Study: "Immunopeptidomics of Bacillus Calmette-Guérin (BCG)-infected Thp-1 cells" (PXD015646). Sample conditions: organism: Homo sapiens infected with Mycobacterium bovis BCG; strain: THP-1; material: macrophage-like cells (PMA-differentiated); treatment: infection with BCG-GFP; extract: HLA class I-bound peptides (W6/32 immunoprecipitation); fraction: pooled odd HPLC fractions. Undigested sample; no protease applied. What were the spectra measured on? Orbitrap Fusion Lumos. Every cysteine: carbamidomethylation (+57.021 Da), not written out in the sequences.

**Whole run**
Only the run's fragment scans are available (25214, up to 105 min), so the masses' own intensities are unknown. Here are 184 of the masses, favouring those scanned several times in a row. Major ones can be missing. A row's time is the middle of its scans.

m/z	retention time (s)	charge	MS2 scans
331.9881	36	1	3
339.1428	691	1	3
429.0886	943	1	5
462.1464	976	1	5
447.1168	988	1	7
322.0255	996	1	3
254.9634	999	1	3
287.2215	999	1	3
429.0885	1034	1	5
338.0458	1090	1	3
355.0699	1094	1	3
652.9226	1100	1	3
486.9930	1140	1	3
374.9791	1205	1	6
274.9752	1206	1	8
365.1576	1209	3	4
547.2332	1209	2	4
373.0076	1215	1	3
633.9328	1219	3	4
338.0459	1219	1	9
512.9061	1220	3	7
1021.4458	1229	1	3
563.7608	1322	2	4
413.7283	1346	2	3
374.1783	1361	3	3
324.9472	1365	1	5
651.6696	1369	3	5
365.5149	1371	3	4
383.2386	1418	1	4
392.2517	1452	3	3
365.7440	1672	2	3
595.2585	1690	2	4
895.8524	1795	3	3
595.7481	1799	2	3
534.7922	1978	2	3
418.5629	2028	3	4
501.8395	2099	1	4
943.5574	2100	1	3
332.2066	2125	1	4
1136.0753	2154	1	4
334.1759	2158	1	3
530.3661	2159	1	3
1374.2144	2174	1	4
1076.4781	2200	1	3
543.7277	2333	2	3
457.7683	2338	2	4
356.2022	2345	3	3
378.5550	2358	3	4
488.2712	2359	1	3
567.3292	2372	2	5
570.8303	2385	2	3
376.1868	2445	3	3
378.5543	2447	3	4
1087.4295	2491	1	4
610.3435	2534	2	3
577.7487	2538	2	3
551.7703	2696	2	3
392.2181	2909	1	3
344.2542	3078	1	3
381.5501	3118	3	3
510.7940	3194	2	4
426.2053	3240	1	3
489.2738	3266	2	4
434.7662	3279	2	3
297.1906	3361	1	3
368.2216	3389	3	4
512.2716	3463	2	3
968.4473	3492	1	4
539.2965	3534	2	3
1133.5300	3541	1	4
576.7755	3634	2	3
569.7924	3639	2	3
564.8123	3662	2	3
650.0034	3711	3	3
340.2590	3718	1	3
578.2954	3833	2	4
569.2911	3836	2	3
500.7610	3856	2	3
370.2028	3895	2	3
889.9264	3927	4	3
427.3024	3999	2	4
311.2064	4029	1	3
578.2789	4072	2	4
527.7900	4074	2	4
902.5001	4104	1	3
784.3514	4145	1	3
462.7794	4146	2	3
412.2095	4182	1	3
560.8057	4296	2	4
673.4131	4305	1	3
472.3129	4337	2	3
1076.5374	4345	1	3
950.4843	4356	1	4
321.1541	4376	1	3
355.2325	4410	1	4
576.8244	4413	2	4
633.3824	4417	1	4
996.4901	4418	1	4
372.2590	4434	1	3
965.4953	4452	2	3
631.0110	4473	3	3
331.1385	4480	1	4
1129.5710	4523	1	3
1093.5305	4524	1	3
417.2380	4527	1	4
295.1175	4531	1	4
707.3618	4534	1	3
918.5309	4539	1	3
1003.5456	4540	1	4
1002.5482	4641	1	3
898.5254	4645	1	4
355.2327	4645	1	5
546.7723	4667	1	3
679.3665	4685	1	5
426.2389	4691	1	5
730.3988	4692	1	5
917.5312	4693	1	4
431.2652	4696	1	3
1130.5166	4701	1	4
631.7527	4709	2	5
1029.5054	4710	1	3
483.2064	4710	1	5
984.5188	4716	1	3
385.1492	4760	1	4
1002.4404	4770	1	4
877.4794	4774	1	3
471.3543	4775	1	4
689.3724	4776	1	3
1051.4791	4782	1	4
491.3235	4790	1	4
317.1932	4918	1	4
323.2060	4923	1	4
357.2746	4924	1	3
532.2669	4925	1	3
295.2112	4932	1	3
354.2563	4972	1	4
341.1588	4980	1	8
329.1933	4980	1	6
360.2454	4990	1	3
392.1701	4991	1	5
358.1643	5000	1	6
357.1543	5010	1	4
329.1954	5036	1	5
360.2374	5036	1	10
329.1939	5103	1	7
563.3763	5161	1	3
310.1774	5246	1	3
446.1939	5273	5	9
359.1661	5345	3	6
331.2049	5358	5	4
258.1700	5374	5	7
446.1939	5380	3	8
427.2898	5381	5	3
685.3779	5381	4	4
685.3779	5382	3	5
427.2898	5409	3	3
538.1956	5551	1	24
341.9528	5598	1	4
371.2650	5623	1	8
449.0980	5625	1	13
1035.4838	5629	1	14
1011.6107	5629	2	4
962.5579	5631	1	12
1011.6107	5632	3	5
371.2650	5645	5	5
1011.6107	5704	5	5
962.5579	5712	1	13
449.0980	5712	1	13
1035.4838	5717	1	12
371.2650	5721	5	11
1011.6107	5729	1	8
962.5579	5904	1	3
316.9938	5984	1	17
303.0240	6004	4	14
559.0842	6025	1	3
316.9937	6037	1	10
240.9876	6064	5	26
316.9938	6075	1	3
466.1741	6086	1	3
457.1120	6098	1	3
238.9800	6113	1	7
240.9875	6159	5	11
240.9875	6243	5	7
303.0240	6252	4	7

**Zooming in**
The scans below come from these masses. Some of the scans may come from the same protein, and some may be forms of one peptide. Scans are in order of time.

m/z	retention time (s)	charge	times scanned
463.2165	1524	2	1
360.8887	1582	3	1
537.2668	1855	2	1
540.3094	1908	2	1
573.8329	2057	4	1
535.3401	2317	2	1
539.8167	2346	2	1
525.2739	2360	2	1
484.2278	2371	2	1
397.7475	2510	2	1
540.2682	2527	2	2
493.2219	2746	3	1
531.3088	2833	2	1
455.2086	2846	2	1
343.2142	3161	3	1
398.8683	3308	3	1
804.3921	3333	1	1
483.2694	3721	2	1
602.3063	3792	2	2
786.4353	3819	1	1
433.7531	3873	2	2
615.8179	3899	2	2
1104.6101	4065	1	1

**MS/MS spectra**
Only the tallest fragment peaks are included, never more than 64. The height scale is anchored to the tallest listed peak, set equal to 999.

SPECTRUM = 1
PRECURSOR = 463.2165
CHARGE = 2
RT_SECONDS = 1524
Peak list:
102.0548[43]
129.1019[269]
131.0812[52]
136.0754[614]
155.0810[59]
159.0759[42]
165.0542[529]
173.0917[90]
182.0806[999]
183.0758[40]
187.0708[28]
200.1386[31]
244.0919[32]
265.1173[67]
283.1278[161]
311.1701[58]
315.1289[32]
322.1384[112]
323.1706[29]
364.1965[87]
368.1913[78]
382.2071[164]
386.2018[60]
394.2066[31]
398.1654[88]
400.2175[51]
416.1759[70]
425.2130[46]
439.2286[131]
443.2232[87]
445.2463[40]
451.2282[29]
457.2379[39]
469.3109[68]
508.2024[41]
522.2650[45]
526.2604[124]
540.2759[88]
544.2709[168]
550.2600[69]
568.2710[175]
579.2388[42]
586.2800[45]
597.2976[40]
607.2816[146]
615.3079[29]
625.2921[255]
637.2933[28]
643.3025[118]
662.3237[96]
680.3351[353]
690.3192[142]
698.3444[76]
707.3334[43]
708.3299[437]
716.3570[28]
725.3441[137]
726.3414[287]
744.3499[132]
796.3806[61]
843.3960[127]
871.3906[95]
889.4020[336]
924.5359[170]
Peptide: EAKAGEGTY
Certainty: 99%
Peaks accounted for: 182.0806 -> y1; 283.1278 -> y2; 725.3441 -> y7; 796.3806 -> y8; 400.2175 -> b4; 457.2379 -> b5; 586.2800 -> b6; 643.3025 -> b7; 744.3499 -> b8; 265.1173 -> y2-H2O; 322.1384 -> y3-H2O; 508.2024 -> y5-H2O; 579.2388 -> y6-H2O; 707.3334 -> y7-H2O; 183.0758 -> b2-H2O; 311.1701 -> b3-H2O; 382.2071 -> b4-H2O; 439.2286 -> b5-H2O; 568.2710 -> b6-H2O; 625.2921 -> b7-H2O; 726.3414 -> b8-H2O; 102.0548 -> a1; 173.0917 -> a2; 615.3079 -> a7; 716.3570 -> a8; 131.0812 -> int GT-CO; 159.0759 -> int GT; 187.0708 -> int GE; 200.1386 -> int AK; 244.0919 -> int GEG; 315.1289 -> int AGEG; 386.2018 -> int KAGE; 136.0754 -> Y immonium

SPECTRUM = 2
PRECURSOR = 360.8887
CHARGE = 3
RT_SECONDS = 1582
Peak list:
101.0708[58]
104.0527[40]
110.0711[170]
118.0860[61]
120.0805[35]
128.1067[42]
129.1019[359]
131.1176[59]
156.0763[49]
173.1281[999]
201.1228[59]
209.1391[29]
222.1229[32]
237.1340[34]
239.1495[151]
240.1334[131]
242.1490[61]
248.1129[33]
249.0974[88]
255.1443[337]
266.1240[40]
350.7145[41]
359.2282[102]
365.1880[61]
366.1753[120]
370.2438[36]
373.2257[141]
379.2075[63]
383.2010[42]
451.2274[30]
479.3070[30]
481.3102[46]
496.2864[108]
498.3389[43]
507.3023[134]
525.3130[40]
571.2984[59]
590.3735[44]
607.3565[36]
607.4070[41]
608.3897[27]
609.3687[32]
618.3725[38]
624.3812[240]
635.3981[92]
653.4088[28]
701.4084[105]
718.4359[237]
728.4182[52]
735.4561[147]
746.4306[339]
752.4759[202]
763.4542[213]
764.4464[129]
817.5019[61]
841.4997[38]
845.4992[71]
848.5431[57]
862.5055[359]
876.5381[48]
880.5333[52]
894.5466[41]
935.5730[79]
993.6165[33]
Peptide: SLQKKLQHV
Certainty: 99%
Peaks accounted for: 118.0860 -> y1; 255.1443 -> y2; 383.2010 -> y3; 496.2864 -> y4; 624.3812 -> y5; 752.4759 -> y6; 880.5333 -> y7; 993.6165 -> y8; 201.1228 -> b2; 237.1340 -> y2-H2O; 366.1753 -> y3-NH3; 240.1334 -> y4-NH3²⁺; 607.3565 -> y5-NH3; 735.4561 -> y6-NH3; 173.1281 -> a2; 242.1490 -> int LQ; 266.1240 -> int QH; 370.2438 -> int LQK; 379.2075 -> int LQH; 498.3389 -> int LQKK; 507.3023 -> int KLQH; 101.0708 -> Q immonium; 110.0711 -> H immonium

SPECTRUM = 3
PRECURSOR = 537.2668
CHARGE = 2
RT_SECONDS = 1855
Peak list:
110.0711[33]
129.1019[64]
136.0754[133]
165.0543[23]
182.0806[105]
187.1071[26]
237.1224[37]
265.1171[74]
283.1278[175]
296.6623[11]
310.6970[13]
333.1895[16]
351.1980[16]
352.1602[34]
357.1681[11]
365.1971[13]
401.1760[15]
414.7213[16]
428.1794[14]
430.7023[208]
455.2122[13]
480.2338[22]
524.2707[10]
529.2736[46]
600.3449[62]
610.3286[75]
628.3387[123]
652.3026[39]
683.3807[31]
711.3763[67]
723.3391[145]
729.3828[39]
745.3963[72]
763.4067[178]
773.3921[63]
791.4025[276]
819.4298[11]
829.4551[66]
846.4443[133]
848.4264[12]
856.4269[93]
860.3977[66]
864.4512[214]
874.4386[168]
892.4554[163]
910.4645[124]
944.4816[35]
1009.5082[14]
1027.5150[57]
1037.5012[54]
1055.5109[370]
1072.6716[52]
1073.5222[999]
Peptide: EDRKVYTY
Certainty: 99%
Peaks accounted for: 182.0806 -> y1; 283.1278 -> y2; 829.4551 -> y6; 944.4816 -> y7; 401.1760 -> b3; 529.2736 -> b4; 628.3387 -> b5; 791.4025 -> b6; 892.4554 -> b7; 265.1171 -> y2-H2O; 428.1794 -> y3-H2O; 610.3286 -> b5-H2O; 773.3921 -> b6-H2O; 874.4386 -> b7-H2O; 600.3449 -> a5; 763.4067 -> a6; 864.4512 -> a7; 1073.5222 -> precursor; 136.0754 -> Y immonium
Probably co-isolated: DVHADRNTF, 2+, precursor 537.75. Ions: 352.1602 -> b3; 652.3026 -> y5; 723.3391 -> y6; 860.3977 -> y7

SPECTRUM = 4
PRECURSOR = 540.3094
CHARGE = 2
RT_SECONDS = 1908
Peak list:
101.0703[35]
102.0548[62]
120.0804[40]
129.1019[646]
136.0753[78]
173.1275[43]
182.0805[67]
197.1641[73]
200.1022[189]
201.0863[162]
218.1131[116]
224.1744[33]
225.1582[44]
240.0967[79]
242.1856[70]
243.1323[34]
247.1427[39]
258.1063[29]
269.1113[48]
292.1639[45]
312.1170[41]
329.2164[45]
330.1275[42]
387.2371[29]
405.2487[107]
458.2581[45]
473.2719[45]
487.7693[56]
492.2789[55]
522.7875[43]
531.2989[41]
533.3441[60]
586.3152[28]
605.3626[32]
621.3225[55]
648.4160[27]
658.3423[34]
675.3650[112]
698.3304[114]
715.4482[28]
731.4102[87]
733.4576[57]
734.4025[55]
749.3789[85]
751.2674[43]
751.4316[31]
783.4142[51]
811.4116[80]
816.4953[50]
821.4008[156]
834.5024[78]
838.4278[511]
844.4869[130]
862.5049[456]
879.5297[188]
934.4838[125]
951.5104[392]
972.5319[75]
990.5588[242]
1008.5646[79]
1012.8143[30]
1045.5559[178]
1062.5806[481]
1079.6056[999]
Peptide: KLYKSLEQA
Certainty: 99%
Peaks accounted for: 218.1131 -> y2; 675.3650 -> y6; 838.4278 -> y7; 951.5104 -> y8; 242.1856 -> b2; 405.2487 -> b3; 533.3441 -> b4; 733.4576 -> b6; 862.5049 -> b7; 990.5588 -> b8; 200.1022 -> y2-H2O; 201.0863 -> y2-NH3; 330.1275 -> y3-NH3; 658.3423 -> y6-NH3; 821.4008 -> y7-NH3; 934.4838 -> y8-NH3; 224.1744 -> b2-H2O; 225.1582 -> b2-NH3; 387.2371 -> b3-H2O; 715.4482 -> b6-H2O; 844.4869 -> b7-H2O; 834.5024 -> a7; 531.2989 -> precursor-H2O²⁺; 1079.6056 -> precursor; 240.0967 -> int EQ-H2O; 243.1323 -> int LE; 258.1063 -> int EQ; 292.1639 -> int YK; 329.2164 -> int KSL; 458.2581 -> int KSLE; 492.2789 -> int LYKS; 101.0703 -> Q immonium; 102.0548 -> E immonium; 136.0753 -> Y immonium

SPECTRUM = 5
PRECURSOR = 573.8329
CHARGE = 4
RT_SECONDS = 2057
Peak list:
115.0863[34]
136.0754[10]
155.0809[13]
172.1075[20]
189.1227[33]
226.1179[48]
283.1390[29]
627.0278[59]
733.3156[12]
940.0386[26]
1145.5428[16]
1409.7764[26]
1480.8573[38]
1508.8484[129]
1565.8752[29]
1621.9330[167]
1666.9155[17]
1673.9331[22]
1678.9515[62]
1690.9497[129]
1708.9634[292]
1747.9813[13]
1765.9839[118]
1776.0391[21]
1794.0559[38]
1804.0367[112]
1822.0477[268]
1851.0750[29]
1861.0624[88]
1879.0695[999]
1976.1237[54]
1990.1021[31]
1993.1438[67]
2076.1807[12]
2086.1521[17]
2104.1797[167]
Peptide: APRKGKEKKEEQVISLGPQVA
Certainty: 90%
Peaks accounted for: 189.1227 -> y2; 1409.7764 -> b12; 1508.8484 -> b13; 1621.9330 -> b14; 1708.9634 -> b15; 1822.0477 -> b16; 1879.0695 -> b17; 940.0386 -> b17²⁺; 627.0278 -> b17³⁺; 1976.1237 -> b18; 2104.1797 -> b19; 1690.9497 -> b15-H2O; 1804.0367 -> b16-H2O; 1861.0624 -> b17-H2O; 2086.1521 -> b19-H2O; 1480.8573 -> a13; 1794.0559 -> a16; 1851.0750 -> a17; 2076.1807 -> a19; 155.0809 -> int GP; 226.1179 -> int PQ; 283.1390 -> int GPQ

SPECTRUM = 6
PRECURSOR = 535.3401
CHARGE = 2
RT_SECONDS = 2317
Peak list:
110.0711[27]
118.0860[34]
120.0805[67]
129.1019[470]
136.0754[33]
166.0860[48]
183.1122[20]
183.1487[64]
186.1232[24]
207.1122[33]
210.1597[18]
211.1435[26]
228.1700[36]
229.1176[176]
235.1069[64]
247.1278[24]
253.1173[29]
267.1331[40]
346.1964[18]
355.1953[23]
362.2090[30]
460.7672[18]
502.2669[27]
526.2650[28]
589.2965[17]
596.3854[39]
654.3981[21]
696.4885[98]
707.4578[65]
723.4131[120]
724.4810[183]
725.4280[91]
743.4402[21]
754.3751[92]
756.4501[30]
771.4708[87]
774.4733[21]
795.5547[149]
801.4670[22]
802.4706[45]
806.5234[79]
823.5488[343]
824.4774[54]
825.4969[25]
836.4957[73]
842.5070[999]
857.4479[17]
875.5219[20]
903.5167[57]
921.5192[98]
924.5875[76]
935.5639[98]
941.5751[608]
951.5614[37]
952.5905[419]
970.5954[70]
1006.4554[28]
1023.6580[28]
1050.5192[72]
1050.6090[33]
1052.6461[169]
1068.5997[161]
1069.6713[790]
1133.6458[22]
Peptide: KVAGRVIVEV
Certainty: 99%
Peaks accounted for: 118.0860 -> y1; 247.1278 -> y2; 346.1964 -> y3; 771.4708 -> y7; 842.5070 -> y8; 941.5751 -> y9; 228.1700 -> b2; 724.4810 -> b7; 823.5488 -> b8; 952.5905 -> b9; 229.1176 -> y2-H2O; 210.1597 -> b2-H2O; 211.1435 -> b2-NH3; 707.4578 -> b7-NH3; 806.5234 -> b8-NH3; 935.5639 -> b9-NH3; 696.4885 -> a7; 795.5547 -> a8; 1069.6713 -> precursor

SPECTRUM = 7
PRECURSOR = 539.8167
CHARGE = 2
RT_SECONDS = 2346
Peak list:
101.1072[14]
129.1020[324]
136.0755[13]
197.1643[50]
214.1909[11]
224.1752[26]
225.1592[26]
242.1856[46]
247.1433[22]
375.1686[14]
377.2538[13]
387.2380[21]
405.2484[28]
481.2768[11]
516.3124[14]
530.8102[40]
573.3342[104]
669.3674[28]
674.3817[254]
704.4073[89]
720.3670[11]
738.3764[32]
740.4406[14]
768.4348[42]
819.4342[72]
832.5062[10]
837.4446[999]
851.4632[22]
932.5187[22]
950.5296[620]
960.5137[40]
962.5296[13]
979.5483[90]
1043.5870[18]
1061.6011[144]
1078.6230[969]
Peptide: KLYTGLREV
Certainty: 99%
Peaks accounted for: 516.3124 -> y4; 573.3342 -> y5; 674.3817 -> y6; 837.4446 -> y7; 950.5296 -> y8; 242.1856 -> b2; 405.2484 -> b3; 832.5062 -> b7; 481.2768 -> b8²⁺; 819.4342 -> y7-H2O; 932.5187 -> y8-H2O; 224.1752 -> b2-H2O; 225.1592 -> b2-NH3; 387.2380 -> b3-H2O; 101.1072 -> a1; 214.1909 -> a2; 377.2538 -> a3; 530.8102 -> precursor-H2O²⁺; 1078.6230 -> precursor; 136.0755 -> Y immonium

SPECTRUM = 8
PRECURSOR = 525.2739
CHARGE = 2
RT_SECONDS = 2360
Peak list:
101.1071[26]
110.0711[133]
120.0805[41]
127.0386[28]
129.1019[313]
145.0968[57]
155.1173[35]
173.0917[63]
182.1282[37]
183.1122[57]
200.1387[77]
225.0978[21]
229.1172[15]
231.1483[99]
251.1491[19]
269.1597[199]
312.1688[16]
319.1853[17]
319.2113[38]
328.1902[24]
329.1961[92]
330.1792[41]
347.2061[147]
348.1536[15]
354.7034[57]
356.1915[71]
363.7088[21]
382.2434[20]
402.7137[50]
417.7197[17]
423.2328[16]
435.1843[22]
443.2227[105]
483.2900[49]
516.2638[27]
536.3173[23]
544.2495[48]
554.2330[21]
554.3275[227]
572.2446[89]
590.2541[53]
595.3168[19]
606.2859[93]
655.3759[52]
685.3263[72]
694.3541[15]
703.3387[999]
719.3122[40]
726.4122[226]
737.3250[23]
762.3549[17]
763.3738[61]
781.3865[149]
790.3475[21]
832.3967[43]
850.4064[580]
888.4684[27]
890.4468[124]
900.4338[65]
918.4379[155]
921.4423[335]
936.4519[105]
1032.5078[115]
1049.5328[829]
Peptide: KAFPYSSHL
Certainty: 99%
Peaks accounted for: 269.1597 -> y2; 356.1915 -> y3; 443.2227 -> y4; 606.2859 -> y5; 703.3387 -> y6; 850.4064 -> y7; 921.4423 -> y8; 200.1387 -> b2; 347.2061 -> b3; 694.3541 -> b6; 781.3865 -> b7; 918.4379 -> b8; 251.1491 -> y2-H2O; 685.3263 -> y6-H2O; 832.3967 -> y7-H2O; 182.1282 -> b2-H2O; 183.1122 -> b2-NH3; 329.1961 -> b3-H2O; 330.1792 -> b3-NH3; 763.3738 -> b7-H2O; 900.4338 -> b8-H2O; 101.1071 -> a1; 319.2113 -> a3; 890.4468 -> a8; 516.2638 -> precursor-H2O²⁺; 1049.5328 -> precursor; 225.0978 -> int SH; 348.1536 -> int PYS; 435.1843 -> int PYSS; 572.2446 -> int PYSSH; 110.0711 -> H immonium; 120.0805 -> F immonium

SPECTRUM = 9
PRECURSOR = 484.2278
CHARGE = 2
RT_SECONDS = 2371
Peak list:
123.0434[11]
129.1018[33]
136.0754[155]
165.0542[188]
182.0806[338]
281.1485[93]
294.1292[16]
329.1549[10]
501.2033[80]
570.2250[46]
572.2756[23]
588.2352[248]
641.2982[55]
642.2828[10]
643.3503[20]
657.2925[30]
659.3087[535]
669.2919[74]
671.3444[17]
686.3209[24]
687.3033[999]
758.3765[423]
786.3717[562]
Peptide: DGRGDSVVY
Certainty: 99%
Peaks accounted for: 182.0806 -> y1; 281.1485 -> y2; 329.1549 -> b3; 501.2033 -> b5; 588.2352 -> b6; 687.3033 -> b7; 786.3717 -> b8; 570.2250 -> b6-H2O; 669.2919 -> b7-H2O; 659.3087 -> a7; 758.3765 -> a8; 136.0754 -> Y immonium

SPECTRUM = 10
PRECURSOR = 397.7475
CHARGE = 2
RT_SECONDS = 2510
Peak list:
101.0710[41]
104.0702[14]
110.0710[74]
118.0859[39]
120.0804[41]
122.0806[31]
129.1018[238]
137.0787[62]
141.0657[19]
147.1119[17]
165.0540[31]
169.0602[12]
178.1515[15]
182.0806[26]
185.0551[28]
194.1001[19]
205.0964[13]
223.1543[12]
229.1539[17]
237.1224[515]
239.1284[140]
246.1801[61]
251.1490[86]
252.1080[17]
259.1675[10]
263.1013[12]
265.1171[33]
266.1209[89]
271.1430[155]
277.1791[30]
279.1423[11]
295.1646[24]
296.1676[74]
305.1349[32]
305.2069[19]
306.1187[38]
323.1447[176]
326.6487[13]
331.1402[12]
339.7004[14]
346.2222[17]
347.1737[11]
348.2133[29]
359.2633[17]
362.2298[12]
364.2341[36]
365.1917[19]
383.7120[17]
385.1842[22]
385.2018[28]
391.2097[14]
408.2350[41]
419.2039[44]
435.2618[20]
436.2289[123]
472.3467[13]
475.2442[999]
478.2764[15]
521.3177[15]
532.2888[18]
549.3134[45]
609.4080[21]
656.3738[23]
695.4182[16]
Peptide: unassigned

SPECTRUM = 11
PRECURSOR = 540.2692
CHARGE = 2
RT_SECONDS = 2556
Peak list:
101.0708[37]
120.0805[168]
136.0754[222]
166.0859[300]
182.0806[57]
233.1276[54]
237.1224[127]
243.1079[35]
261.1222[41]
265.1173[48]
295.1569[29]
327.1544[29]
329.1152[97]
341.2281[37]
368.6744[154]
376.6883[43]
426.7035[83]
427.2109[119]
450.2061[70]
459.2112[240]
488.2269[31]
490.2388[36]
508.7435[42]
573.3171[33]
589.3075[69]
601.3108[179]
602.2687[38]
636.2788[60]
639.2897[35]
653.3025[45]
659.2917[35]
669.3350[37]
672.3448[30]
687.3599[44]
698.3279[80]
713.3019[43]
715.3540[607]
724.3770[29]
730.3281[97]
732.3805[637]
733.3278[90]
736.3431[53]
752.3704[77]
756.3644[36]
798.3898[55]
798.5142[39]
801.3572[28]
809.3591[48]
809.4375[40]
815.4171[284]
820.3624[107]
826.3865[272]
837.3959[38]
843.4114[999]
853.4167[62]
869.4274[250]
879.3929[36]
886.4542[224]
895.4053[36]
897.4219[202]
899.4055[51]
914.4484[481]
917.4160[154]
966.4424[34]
Peptide: LARMENQAF
Certainty: 99%
Peaks accounted for: 166.0859 -> y1; 237.1224 -> y2; 895.4053 -> y7; 966.4424 -> y8; 341.2281 -> b3; 601.3108 -> b5; 715.3540 -> b6; 843.4114 -> b7; 914.4484 -> b8; 698.3279 -> b6-NH3; 826.3865 -> b7-NH3; 897.4219 -> b8-NH3; 573.3171 -> a5; 687.3599 -> a6; 815.4171 -> a7; 886.4542 -> a8; 243.1079 -> int NQ; 488.2269 -> int ARME; 101.0708 -> Q immonium; 120.0805 -> F immonium
Probably co-isolated: YPSPHAVM[Oxidation]Y, 2+, precursor 540.74. Ions: 182.0806 -> y1; 261.1222 -> b2; 329.1152 -> y2; 636.2788 -> y5; 653.3025 -> b6; 733.3278 -> y6; 752.3704 -> b7; 820.3624 -> y7; 899.4055 -> b8; 917.4160 -> y8

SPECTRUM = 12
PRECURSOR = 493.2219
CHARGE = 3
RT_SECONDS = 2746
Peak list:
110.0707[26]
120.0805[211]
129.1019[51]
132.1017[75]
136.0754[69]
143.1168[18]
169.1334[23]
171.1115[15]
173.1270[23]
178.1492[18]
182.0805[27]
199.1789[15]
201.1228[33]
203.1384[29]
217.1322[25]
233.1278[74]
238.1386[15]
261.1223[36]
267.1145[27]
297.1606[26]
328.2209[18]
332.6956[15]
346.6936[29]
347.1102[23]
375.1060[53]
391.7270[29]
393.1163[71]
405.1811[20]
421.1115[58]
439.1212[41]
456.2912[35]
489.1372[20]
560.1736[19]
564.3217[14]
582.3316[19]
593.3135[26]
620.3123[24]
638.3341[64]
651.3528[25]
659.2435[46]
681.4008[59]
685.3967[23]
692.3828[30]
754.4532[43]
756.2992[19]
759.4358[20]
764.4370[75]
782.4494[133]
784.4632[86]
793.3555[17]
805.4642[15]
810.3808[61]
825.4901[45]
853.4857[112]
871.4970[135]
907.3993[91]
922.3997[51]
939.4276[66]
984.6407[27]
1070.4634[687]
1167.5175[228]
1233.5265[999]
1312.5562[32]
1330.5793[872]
Peptide: FPYMEGDRGSRY
Certainty: 99%
Peaks accounted for: 182.0805 -> y1; 638.3341 -> y5; 810.3808 -> y7; 939.4276 -> y8; 1070.4634 -> y9; 1233.5265 -> y10; 1330.5793 -> y11; 793.3555 -> y7-NH3; 922.3997 -> y8-NH3; 217.1322 -> a2; 233.1278 -> int PY-CO; 261.1223 -> int PY; 120.0805 -> F immonium; 136.0754 -> Y immonium
Probably co-isolated: LSVRPQTAL, 2+, precursor 492.80. Ions: 132.1017 -> y1; 201.1228 -> b2; 203.1384 -> y2; 456.2912 -> b4; 681.4008 -> b6; 685.3967 -> y6; 782.4494 -> b7; 784.4632 -> y7; 853.4857 -> b8; 871.4970 -> y8

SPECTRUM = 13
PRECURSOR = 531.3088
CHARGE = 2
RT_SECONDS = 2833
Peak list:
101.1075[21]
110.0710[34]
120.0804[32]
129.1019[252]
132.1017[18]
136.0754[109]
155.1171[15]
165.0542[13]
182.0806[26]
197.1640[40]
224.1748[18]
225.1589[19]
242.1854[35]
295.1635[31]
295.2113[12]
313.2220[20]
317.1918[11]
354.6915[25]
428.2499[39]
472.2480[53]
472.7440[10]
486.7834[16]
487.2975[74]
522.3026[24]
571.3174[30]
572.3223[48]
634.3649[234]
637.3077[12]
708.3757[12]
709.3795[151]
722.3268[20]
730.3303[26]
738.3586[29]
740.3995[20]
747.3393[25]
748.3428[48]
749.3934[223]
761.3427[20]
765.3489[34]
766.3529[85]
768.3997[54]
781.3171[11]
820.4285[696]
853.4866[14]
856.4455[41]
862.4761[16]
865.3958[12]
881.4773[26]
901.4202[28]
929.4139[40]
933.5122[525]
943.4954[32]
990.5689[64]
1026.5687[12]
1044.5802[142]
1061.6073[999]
Peptide: KLADFGLARA
Certainty: 99%
Peaks accounted for: 317.1918 -> y3; 487.2975 -> y5; 634.3649 -> y6; 749.3934 -> y7; 820.4285 -> y8; 933.5122 -> y9; 242.1854 -> b2; 313.2220 -> b3; 428.2499 -> b4; 486.7834 -> b9²⁺; 224.1748 -> b2-H2O; 225.1589 -> b2-NH3; 295.2113 -> b3-H2O; 101.1075 -> a1; 522.3026 -> precursor-H2O²⁺; 1061.6073 -> precursor; 120.0804 -> F immonium

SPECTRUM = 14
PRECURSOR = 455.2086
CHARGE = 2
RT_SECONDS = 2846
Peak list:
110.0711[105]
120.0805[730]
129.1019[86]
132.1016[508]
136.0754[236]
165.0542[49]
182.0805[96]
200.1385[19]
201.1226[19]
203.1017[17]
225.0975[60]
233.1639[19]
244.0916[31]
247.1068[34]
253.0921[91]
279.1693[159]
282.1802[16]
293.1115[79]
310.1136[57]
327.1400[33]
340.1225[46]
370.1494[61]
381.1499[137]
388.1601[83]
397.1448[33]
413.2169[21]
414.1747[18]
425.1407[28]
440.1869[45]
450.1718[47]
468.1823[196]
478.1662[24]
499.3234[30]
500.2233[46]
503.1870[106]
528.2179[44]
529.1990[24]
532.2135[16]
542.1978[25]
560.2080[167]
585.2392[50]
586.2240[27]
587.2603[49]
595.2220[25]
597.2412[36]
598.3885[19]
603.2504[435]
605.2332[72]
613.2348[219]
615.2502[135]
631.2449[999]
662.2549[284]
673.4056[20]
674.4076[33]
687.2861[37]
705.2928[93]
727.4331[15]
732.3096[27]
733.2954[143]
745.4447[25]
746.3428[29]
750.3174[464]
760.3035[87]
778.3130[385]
Peptide: YSHDGAFL
Certainty: 99%
Peaks accounted for: 132.1016 -> y1; 279.1693 -> y2; 746.3428 -> y7; 388.1601 -> b3; 503.1870 -> b4; 560.2080 -> b5; 631.2449 -> b6; 778.3130 -> b7; 370.1494 -> b3-H2O; 542.1978 -> b5-H2O; 613.2348 -> b6-H2O; 760.3035 -> b7-H2O; 532.2135 -> a5; 603.2504 -> a6; 750.3174 -> a7; 225.0975 -> int SH; 244.0916 -> int DGA; 253.0921 -> int HD; 310.1136 -> int HDG; 340.1225 -> int SHD; 381.1499 -> int HDGA; 397.1448 -> int SHDG; 110.0711 -> H immonium; 120.0805 -> F immonium; 136.0754 -> Y immonium

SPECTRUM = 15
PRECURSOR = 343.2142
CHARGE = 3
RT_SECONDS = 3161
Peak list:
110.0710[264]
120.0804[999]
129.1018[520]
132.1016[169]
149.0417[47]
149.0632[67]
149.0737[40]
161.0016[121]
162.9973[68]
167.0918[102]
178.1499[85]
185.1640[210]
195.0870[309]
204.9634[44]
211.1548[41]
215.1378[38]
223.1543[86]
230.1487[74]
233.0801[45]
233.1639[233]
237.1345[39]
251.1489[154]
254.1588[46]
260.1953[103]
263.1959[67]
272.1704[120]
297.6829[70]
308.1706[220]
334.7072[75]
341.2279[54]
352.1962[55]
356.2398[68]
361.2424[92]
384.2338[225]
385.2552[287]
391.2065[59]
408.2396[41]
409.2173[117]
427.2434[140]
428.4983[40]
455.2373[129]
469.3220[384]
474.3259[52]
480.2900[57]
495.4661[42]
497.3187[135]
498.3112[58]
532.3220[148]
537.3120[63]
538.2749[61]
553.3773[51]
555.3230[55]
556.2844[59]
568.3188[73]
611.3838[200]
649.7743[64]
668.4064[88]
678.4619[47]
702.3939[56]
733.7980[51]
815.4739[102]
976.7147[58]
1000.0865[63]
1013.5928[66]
Peptide: VLFGHLTKI
Certainty: 99%
Peaks accounted for: 132.1016 -> y1; 260.1953 -> y2; 361.2424 -> y3; 474.3259 -> y4; 611.3838 -> y5; 668.4064 -> y6; 334.7072 -> y6²⁺; 815.4739 -> y7; 408.2396 -> y7²⁺; 297.6829 -> y5-NH3²⁺; 185.1640 -> a2; 308.1706 -> int GHL; 352.1962 -> int HLT; 409.2173 -> int GHLT; 455.2373 -> int LFGH; 480.2900 -> int HLTK; 110.0710 -> H immonium; 120.0804 -> F immonium

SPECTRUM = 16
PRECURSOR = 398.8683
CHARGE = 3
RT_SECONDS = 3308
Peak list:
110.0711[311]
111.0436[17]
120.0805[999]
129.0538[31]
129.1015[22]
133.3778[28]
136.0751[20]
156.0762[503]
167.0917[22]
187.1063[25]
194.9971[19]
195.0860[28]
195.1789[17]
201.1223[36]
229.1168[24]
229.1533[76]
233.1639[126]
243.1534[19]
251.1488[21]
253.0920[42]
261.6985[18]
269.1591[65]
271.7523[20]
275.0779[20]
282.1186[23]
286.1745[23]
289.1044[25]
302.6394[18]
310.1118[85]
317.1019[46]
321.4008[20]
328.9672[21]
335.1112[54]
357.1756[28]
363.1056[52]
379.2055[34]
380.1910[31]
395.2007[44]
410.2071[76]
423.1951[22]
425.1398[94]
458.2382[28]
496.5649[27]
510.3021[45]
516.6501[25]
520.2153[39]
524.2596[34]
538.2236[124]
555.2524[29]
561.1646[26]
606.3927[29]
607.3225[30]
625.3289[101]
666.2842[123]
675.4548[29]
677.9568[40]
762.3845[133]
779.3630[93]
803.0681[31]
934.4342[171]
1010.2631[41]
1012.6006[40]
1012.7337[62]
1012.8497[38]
Peptide: FLDGHDLQLH
Certainty: 99%
Peaks accounted for: 156.0762 -> y1; 269.1591 -> y2; 510.3021 -> y4; 625.3289 -> y5; 762.3845 -> y6; 410.2071 -> y7²⁺; 934.4342 -> y8; 524.2596 -> y9²⁺; 251.1488 -> y2-H2O; 379.2055 -> y3-H2O; 380.1910 -> y3-NH3; 607.3225 -> y5-H2O; 233.1639 -> a2; 167.0917 -> int GH-CO; 195.0860 -> int GH; 201.1223 -> int LD-CO; 229.1168 -> int LD; 253.0920 -> int HD; 310.1118 -> int DGH; 357.1756 -> int DLQ; 423.1951 -> int LDGH; 425.1398 -> int DGHD; 110.0711 -> H immonium; 120.0805 -> F immonium

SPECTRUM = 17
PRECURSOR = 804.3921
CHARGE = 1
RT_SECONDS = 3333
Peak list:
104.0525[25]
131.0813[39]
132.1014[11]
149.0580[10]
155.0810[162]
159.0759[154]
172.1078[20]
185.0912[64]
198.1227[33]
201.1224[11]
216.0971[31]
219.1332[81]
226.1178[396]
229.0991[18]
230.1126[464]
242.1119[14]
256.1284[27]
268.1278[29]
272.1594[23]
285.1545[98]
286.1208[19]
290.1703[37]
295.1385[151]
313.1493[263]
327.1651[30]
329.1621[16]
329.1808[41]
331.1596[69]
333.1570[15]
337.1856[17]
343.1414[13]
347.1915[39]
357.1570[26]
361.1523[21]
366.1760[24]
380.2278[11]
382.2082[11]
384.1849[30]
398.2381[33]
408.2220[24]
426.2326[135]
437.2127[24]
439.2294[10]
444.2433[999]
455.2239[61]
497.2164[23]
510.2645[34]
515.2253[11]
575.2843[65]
Peptide: SAAMPGASL
Certainty: 99%
Peaks accounted for: 132.1014 -> y1; 219.1332 -> y2; 290.1703 -> y3; 347.1915 -> y4; 444.2433 -> y5; 575.2843 -> y6; 159.0759 -> b2; 230.1126 -> b3; 361.1523 -> b4; 515.2253 -> b6; 201.1224 -> y2-H2O; 272.1594 -> y3-H2O; 329.1808 -> y4-H2O; 426.2326 -> y5-H2O; 343.1414 -> b4-H2O; 497.2164 -> b6-H2O; 131.0813 -> a2; 333.1570 -> a4; 155.0810 -> int PG; 216.0971 -> int GAS; 226.1178 -> int PGA; 229.0991 -> int MP; 286.1208 -> int MPG; 313.1493 -> int PGAS; 357.1570 -> int AMPG; 104.0525 -> M immonium

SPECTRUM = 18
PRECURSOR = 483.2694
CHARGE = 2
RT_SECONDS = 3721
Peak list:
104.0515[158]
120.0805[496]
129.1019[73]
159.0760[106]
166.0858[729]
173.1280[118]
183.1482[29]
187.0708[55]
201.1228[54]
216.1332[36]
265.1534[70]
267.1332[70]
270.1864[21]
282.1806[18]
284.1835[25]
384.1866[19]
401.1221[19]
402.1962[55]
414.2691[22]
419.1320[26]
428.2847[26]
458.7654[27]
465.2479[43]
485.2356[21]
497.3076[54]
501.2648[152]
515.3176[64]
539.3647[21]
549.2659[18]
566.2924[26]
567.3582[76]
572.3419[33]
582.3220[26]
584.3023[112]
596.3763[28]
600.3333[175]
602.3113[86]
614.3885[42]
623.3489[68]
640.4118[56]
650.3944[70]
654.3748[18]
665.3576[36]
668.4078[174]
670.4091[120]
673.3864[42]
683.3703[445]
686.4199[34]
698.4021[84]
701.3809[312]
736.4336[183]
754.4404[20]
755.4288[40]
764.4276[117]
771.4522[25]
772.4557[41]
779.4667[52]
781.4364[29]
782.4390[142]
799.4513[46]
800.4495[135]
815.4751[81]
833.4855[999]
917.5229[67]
Peptide: DASKVVTVF
Certainty: 99%
Peaks accounted for: 166.0858 -> y1; 265.1534 -> y2; 779.4667 -> y7; 187.0708 -> b2; 402.1962 -> b4; 501.2648 -> b5; 600.3333 -> b6; 701.3809 -> b7; 800.4495 -> b8; 384.1866 -> b4-H2O; 582.3220 -> b6-H2O; 683.3703 -> b7-H2O; 782.4390 -> b8-H2O; 159.0760 -> a2; 572.3419 -> a6; 673.3864 -> a7; 772.4557 -> a8; 173.1280 -> int VT-CO; 201.1228 -> int VT; 216.1332 -> int SK; 414.2691 -> int SKVV; 428.2847 -> int KVVT; 120.0805 -> F immonium
Probably co-isolated: MPIRSLTF, 2+, precursor 482.77. Ions: 267.1332 -> y2; 623.3489 -> y5; 698.4021 -> b6; 736.4336 -> y6; 799.4513 -> b7; 833.4855 -> y7

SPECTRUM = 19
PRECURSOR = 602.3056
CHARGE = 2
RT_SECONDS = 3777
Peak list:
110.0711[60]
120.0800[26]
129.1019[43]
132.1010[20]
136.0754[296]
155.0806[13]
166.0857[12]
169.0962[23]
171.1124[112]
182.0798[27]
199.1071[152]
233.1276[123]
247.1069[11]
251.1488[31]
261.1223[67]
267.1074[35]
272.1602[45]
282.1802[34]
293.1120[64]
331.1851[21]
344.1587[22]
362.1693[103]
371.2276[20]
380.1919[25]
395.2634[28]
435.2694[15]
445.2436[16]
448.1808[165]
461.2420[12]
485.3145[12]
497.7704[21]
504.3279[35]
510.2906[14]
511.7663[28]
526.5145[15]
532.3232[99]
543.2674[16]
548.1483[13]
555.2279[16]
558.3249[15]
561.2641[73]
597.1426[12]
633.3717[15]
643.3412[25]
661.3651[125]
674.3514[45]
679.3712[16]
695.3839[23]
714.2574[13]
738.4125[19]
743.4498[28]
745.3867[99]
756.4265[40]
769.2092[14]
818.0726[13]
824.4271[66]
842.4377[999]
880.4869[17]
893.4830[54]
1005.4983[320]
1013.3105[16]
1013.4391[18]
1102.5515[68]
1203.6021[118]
Peptide: TPYPAILHEY
Certainty: 99%
Peaks accounted for: 182.0798 -> y1; 448.1808 -> y3; 561.2641 -> y4; 674.3514 -> y5; 745.3867 -> y6; 842.4377 -> y7; 1005.4983 -> y8; 1102.5515 -> y9; 199.1071 -> b2; 362.1693 -> b3; 643.3412 -> b6; 756.4265 -> b7; 893.4830 -> b8; 511.7663 -> b9²⁺; 293.1120 -> y2-H2O; 824.4271 -> y7-H2O; 344.1587 -> b3-H2O; 738.4125 -> b7-H2O; 171.1124 -> a2; 1203.6021 -> precursor; 169.0962 -> int PA; 233.1276 -> int PY-CO; 251.1488 -> int LH; 261.1223 -> int PY; 267.1074 -> int HE; 282.1802 -> int PAI; 380.1919 -> int LHE; 395.2634 -> int PAIL; 435.2694 -> int AILH; 445.2436 -> int YPAI; 532.3232 -> int PAILH; 661.3651 -> int PAILHE; 110.0711 -> H immonium; 136.0754 -> Y immonium

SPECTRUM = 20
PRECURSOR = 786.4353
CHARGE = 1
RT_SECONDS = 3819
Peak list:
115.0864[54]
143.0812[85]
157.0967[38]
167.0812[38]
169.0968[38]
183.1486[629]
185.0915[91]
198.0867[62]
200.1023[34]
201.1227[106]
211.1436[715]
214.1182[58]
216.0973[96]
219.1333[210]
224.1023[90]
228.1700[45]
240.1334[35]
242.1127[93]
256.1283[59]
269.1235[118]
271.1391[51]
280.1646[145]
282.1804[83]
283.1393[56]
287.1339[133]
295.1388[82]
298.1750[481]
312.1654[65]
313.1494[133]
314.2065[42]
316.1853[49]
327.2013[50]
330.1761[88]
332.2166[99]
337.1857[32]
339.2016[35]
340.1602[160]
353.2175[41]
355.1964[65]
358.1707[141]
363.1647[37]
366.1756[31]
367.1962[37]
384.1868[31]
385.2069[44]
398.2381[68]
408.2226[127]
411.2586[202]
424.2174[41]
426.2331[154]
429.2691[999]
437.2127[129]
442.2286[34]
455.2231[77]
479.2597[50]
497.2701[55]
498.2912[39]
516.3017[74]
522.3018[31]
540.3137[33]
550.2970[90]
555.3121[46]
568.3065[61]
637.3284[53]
Peptide: AAAGSPLSL
Certainty: 90%
Peaks accounted for: 219.1333 -> y2; 332.2166 -> y3; 429.2691 -> y4; 516.3017 -> y5; 143.0812 -> b2; 214.1182 -> b3; 271.1391 -> b4; 358.1707 -> b5; 455.2231 -> b6; 568.3065 -> b7; 201.1227 -> y2-H2O; 314.2065 -> y3-H2O; 411.2586 -> y4-H2O; 498.2912 -> y5-H2O; 555.3121 -> y6-H2O; 340.1602 -> b5-H2O; 437.2127 -> b6-H2O; 550.2970 -> b7-H2O; 637.3284 -> b8-H2O; 115.0864 -> a2; 330.1761 -> a5; 540.3137 -> a7; 198.0867 -> int AGS-H2O; 200.1023 -> int AAG; 216.0973 -> int AGS; 224.1023 -> int GSP-H2O; 242.1127 -> int GSP; 280.1646 -> int SPL-H2O; 287.1339 -> int AAGS; 298.1750 -> int SPL; 313.1494 -> int AGSP; 355.1964 -> int GSPL; 385.2069 -> int SPLS

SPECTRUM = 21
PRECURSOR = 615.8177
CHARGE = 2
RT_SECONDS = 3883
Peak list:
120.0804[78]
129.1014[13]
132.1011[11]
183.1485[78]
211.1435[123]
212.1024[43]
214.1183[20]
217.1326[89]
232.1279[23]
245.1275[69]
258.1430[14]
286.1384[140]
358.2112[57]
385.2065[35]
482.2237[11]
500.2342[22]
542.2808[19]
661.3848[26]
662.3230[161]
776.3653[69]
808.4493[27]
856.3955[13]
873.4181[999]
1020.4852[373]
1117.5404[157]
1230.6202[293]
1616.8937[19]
Peptide: LPFPNPERNF
Certainty: 99%
Peaks accounted for: 662.3230 -> y5; 776.3653 -> y6; 873.4181 -> y7; 1020.4852 -> y8; 1117.5404 -> y9; 211.1435 -> b2; 358.2112 -> b3; 856.3955 -> y7-NH3; 183.1485 -> a2; 1230.6202 -> precursor; 212.1024 -> int PN; 217.1326 -> int PF-CO; 245.1275 -> int PF; 120.0804 -> F immonium

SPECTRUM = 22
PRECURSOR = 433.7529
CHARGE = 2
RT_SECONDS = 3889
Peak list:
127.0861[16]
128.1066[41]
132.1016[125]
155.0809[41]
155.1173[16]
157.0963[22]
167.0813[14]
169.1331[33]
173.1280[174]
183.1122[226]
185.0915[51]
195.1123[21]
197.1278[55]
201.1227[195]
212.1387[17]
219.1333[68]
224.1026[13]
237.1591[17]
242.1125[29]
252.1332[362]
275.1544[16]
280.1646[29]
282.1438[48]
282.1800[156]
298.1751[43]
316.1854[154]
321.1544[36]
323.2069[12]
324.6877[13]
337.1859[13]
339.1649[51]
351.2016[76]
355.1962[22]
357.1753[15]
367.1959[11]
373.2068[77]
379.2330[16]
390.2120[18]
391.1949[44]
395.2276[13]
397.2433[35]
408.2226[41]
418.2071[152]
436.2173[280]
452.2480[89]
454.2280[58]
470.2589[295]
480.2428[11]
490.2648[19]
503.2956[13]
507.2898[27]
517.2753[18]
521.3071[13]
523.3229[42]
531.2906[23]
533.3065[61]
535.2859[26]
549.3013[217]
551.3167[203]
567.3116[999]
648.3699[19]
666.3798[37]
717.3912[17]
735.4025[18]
Peptide: VTVPPGPSL
Certainty: 99%
Peaks accounted for: 132.1016 -> y1; 219.1333 -> y2; 316.1854 -> y3; 373.2068 -> y4; 470.2589 -> y5; 567.3116 -> y6; 666.3798 -> y7; 201.1227 -> b2; 397.2433 -> b4; 551.3167 -> b6; 648.3699 -> b7; 735.4025 -> b8; 298.1751 -> y3-H2O; 355.1962 -> y4-H2O; 452.2480 -> y5-H2O; 549.3013 -> y6-H2O; 183.1122 -> b2-H2O; 282.1800 -> b3-H2O; 379.2330 -> b4-H2O; 533.3065 -> b6-H2O; 717.3912 -> b8-H2O; 173.1280 -> a2; 523.3229 -> a6; 127.0861 -> int PG-CO; 155.0809 -> int PG; 157.0963 -> int PS-CO; 167.0813 -> int PS-H2O; 169.1331 -> int VP-CO; 185.0915 -> int PS; 195.1123 -> int PP; 197.1278 -> int VP; 224.1026 -> int GPS-H2O; 242.1125 -> int GPS; 252.1332 -> int PPG; 339.1649 -> int PGPS; 351.2016 -> int VPPG; 395.2276 -> int TVPP; 436.2173 -> int PPGPS

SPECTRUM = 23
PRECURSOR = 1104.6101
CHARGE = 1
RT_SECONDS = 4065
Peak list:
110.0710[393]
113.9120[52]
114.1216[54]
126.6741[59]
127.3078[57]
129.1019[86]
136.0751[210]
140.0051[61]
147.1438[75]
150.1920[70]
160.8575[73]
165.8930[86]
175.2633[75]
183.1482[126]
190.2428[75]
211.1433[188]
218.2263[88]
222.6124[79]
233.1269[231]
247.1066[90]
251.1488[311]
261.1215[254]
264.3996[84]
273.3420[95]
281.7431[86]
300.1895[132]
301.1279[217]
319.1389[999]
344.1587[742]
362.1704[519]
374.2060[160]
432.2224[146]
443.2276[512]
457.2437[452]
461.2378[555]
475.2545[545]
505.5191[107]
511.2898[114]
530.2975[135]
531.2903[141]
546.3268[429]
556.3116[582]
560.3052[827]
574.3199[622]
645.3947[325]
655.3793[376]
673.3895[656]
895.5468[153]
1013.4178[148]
Peptide: LPYTVVIHY
Certainty: 99%
Peaks accounted for: 319.1389 -> y2; 432.2224 -> y3; 531.2903 -> y4; 211.1433 -> b2; 374.2060 -> b3; 475.2545 -> b4; 574.3199 -> b5; 673.3895 -> b6; 301.1279 -> y2-H2O; 457.2437 -> b4-H2O; 556.3116 -> b5-H2O; 655.3793 -> b6-H2O; 183.1482 -> a2; 546.3268 -> a5; 645.3947 -> a6; 233.1269 -> int PY-CO; 251.1488 -> int IH; 261.1215 -> int PY; 300.1895 -> int TVV; 344.1587 -> int PYT-H2O; 362.1704 -> int PYT; 461.2378 -> int PYTV; 560.3052 -> int PYTVV; 110.0710 -> H immonium; 136.0751 -> Y immonium

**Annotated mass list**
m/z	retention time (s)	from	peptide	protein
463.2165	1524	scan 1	EAKAGEGTY	PES1
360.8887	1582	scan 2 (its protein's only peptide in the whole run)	SLQKKLQHV	ZNG1E (or a close relative) (rests on one peptide)
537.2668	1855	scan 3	EDRKVYTY	CUL3
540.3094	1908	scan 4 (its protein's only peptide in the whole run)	KLYKSLEQA	IPCEF1 (or a close relative) (rests on one peptide)
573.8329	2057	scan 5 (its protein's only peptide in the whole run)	APRKGKEKKEEQVISLGPQVA	RPS14 (rests on one peptide)
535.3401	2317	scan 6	KVAGRVIVEV	TXNIP
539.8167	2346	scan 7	KLYTGLREV	CUL3
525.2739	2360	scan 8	KAFPYSSHL	ZNF267
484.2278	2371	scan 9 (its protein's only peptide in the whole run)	DGRGDSVVY	SPP1 (rests on one peptide)
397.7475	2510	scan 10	unlabelled	-
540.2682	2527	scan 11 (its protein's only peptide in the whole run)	LARMENQAF	TRAM2 (rests on one peptide)
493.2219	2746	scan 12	FPYMEGDRGSRY	NSD2
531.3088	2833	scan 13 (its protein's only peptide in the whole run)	KLADFGLARA	CDK17 (or a close relative) (rests on one peptide)
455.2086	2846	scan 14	YSHDGAFL	WDR1
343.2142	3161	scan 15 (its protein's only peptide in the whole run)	VLFGHLTKI	ARHGAP15 (rests on one peptide)
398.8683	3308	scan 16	FLDGHDLQLH	MRTFA
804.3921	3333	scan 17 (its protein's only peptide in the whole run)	SAAMPGASL	B4GALT1 (rests on one peptide)
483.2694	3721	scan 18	DASKVVTVF	WDR1
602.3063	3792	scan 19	TPYPAILHEY	IFT80
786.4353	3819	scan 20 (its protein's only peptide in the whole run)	AAAGSPLSL	ZNF385A (rests on one peptide)
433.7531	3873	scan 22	VTVPPGPSL	PIPSL (or a close relative)
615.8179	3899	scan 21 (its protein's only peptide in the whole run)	LPFPNPERNF	MRGBP (rests on one peptide)
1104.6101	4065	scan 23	LPYTVVIHY	ERAP1

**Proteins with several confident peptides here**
- Scans 3 and 7: 2 peptides of Cullin-3 (CUL3, Q13618, Homo sapiens). These scans cover residues 72-80 and 759-766 of its 768 residues.
- Scans 14 and 18: 2 peptides of WD repeat-containing protein 1 (WDR1, O75083, Homo sapiens). These scans cover residues 497-504 and 508-516 of its 606 residues.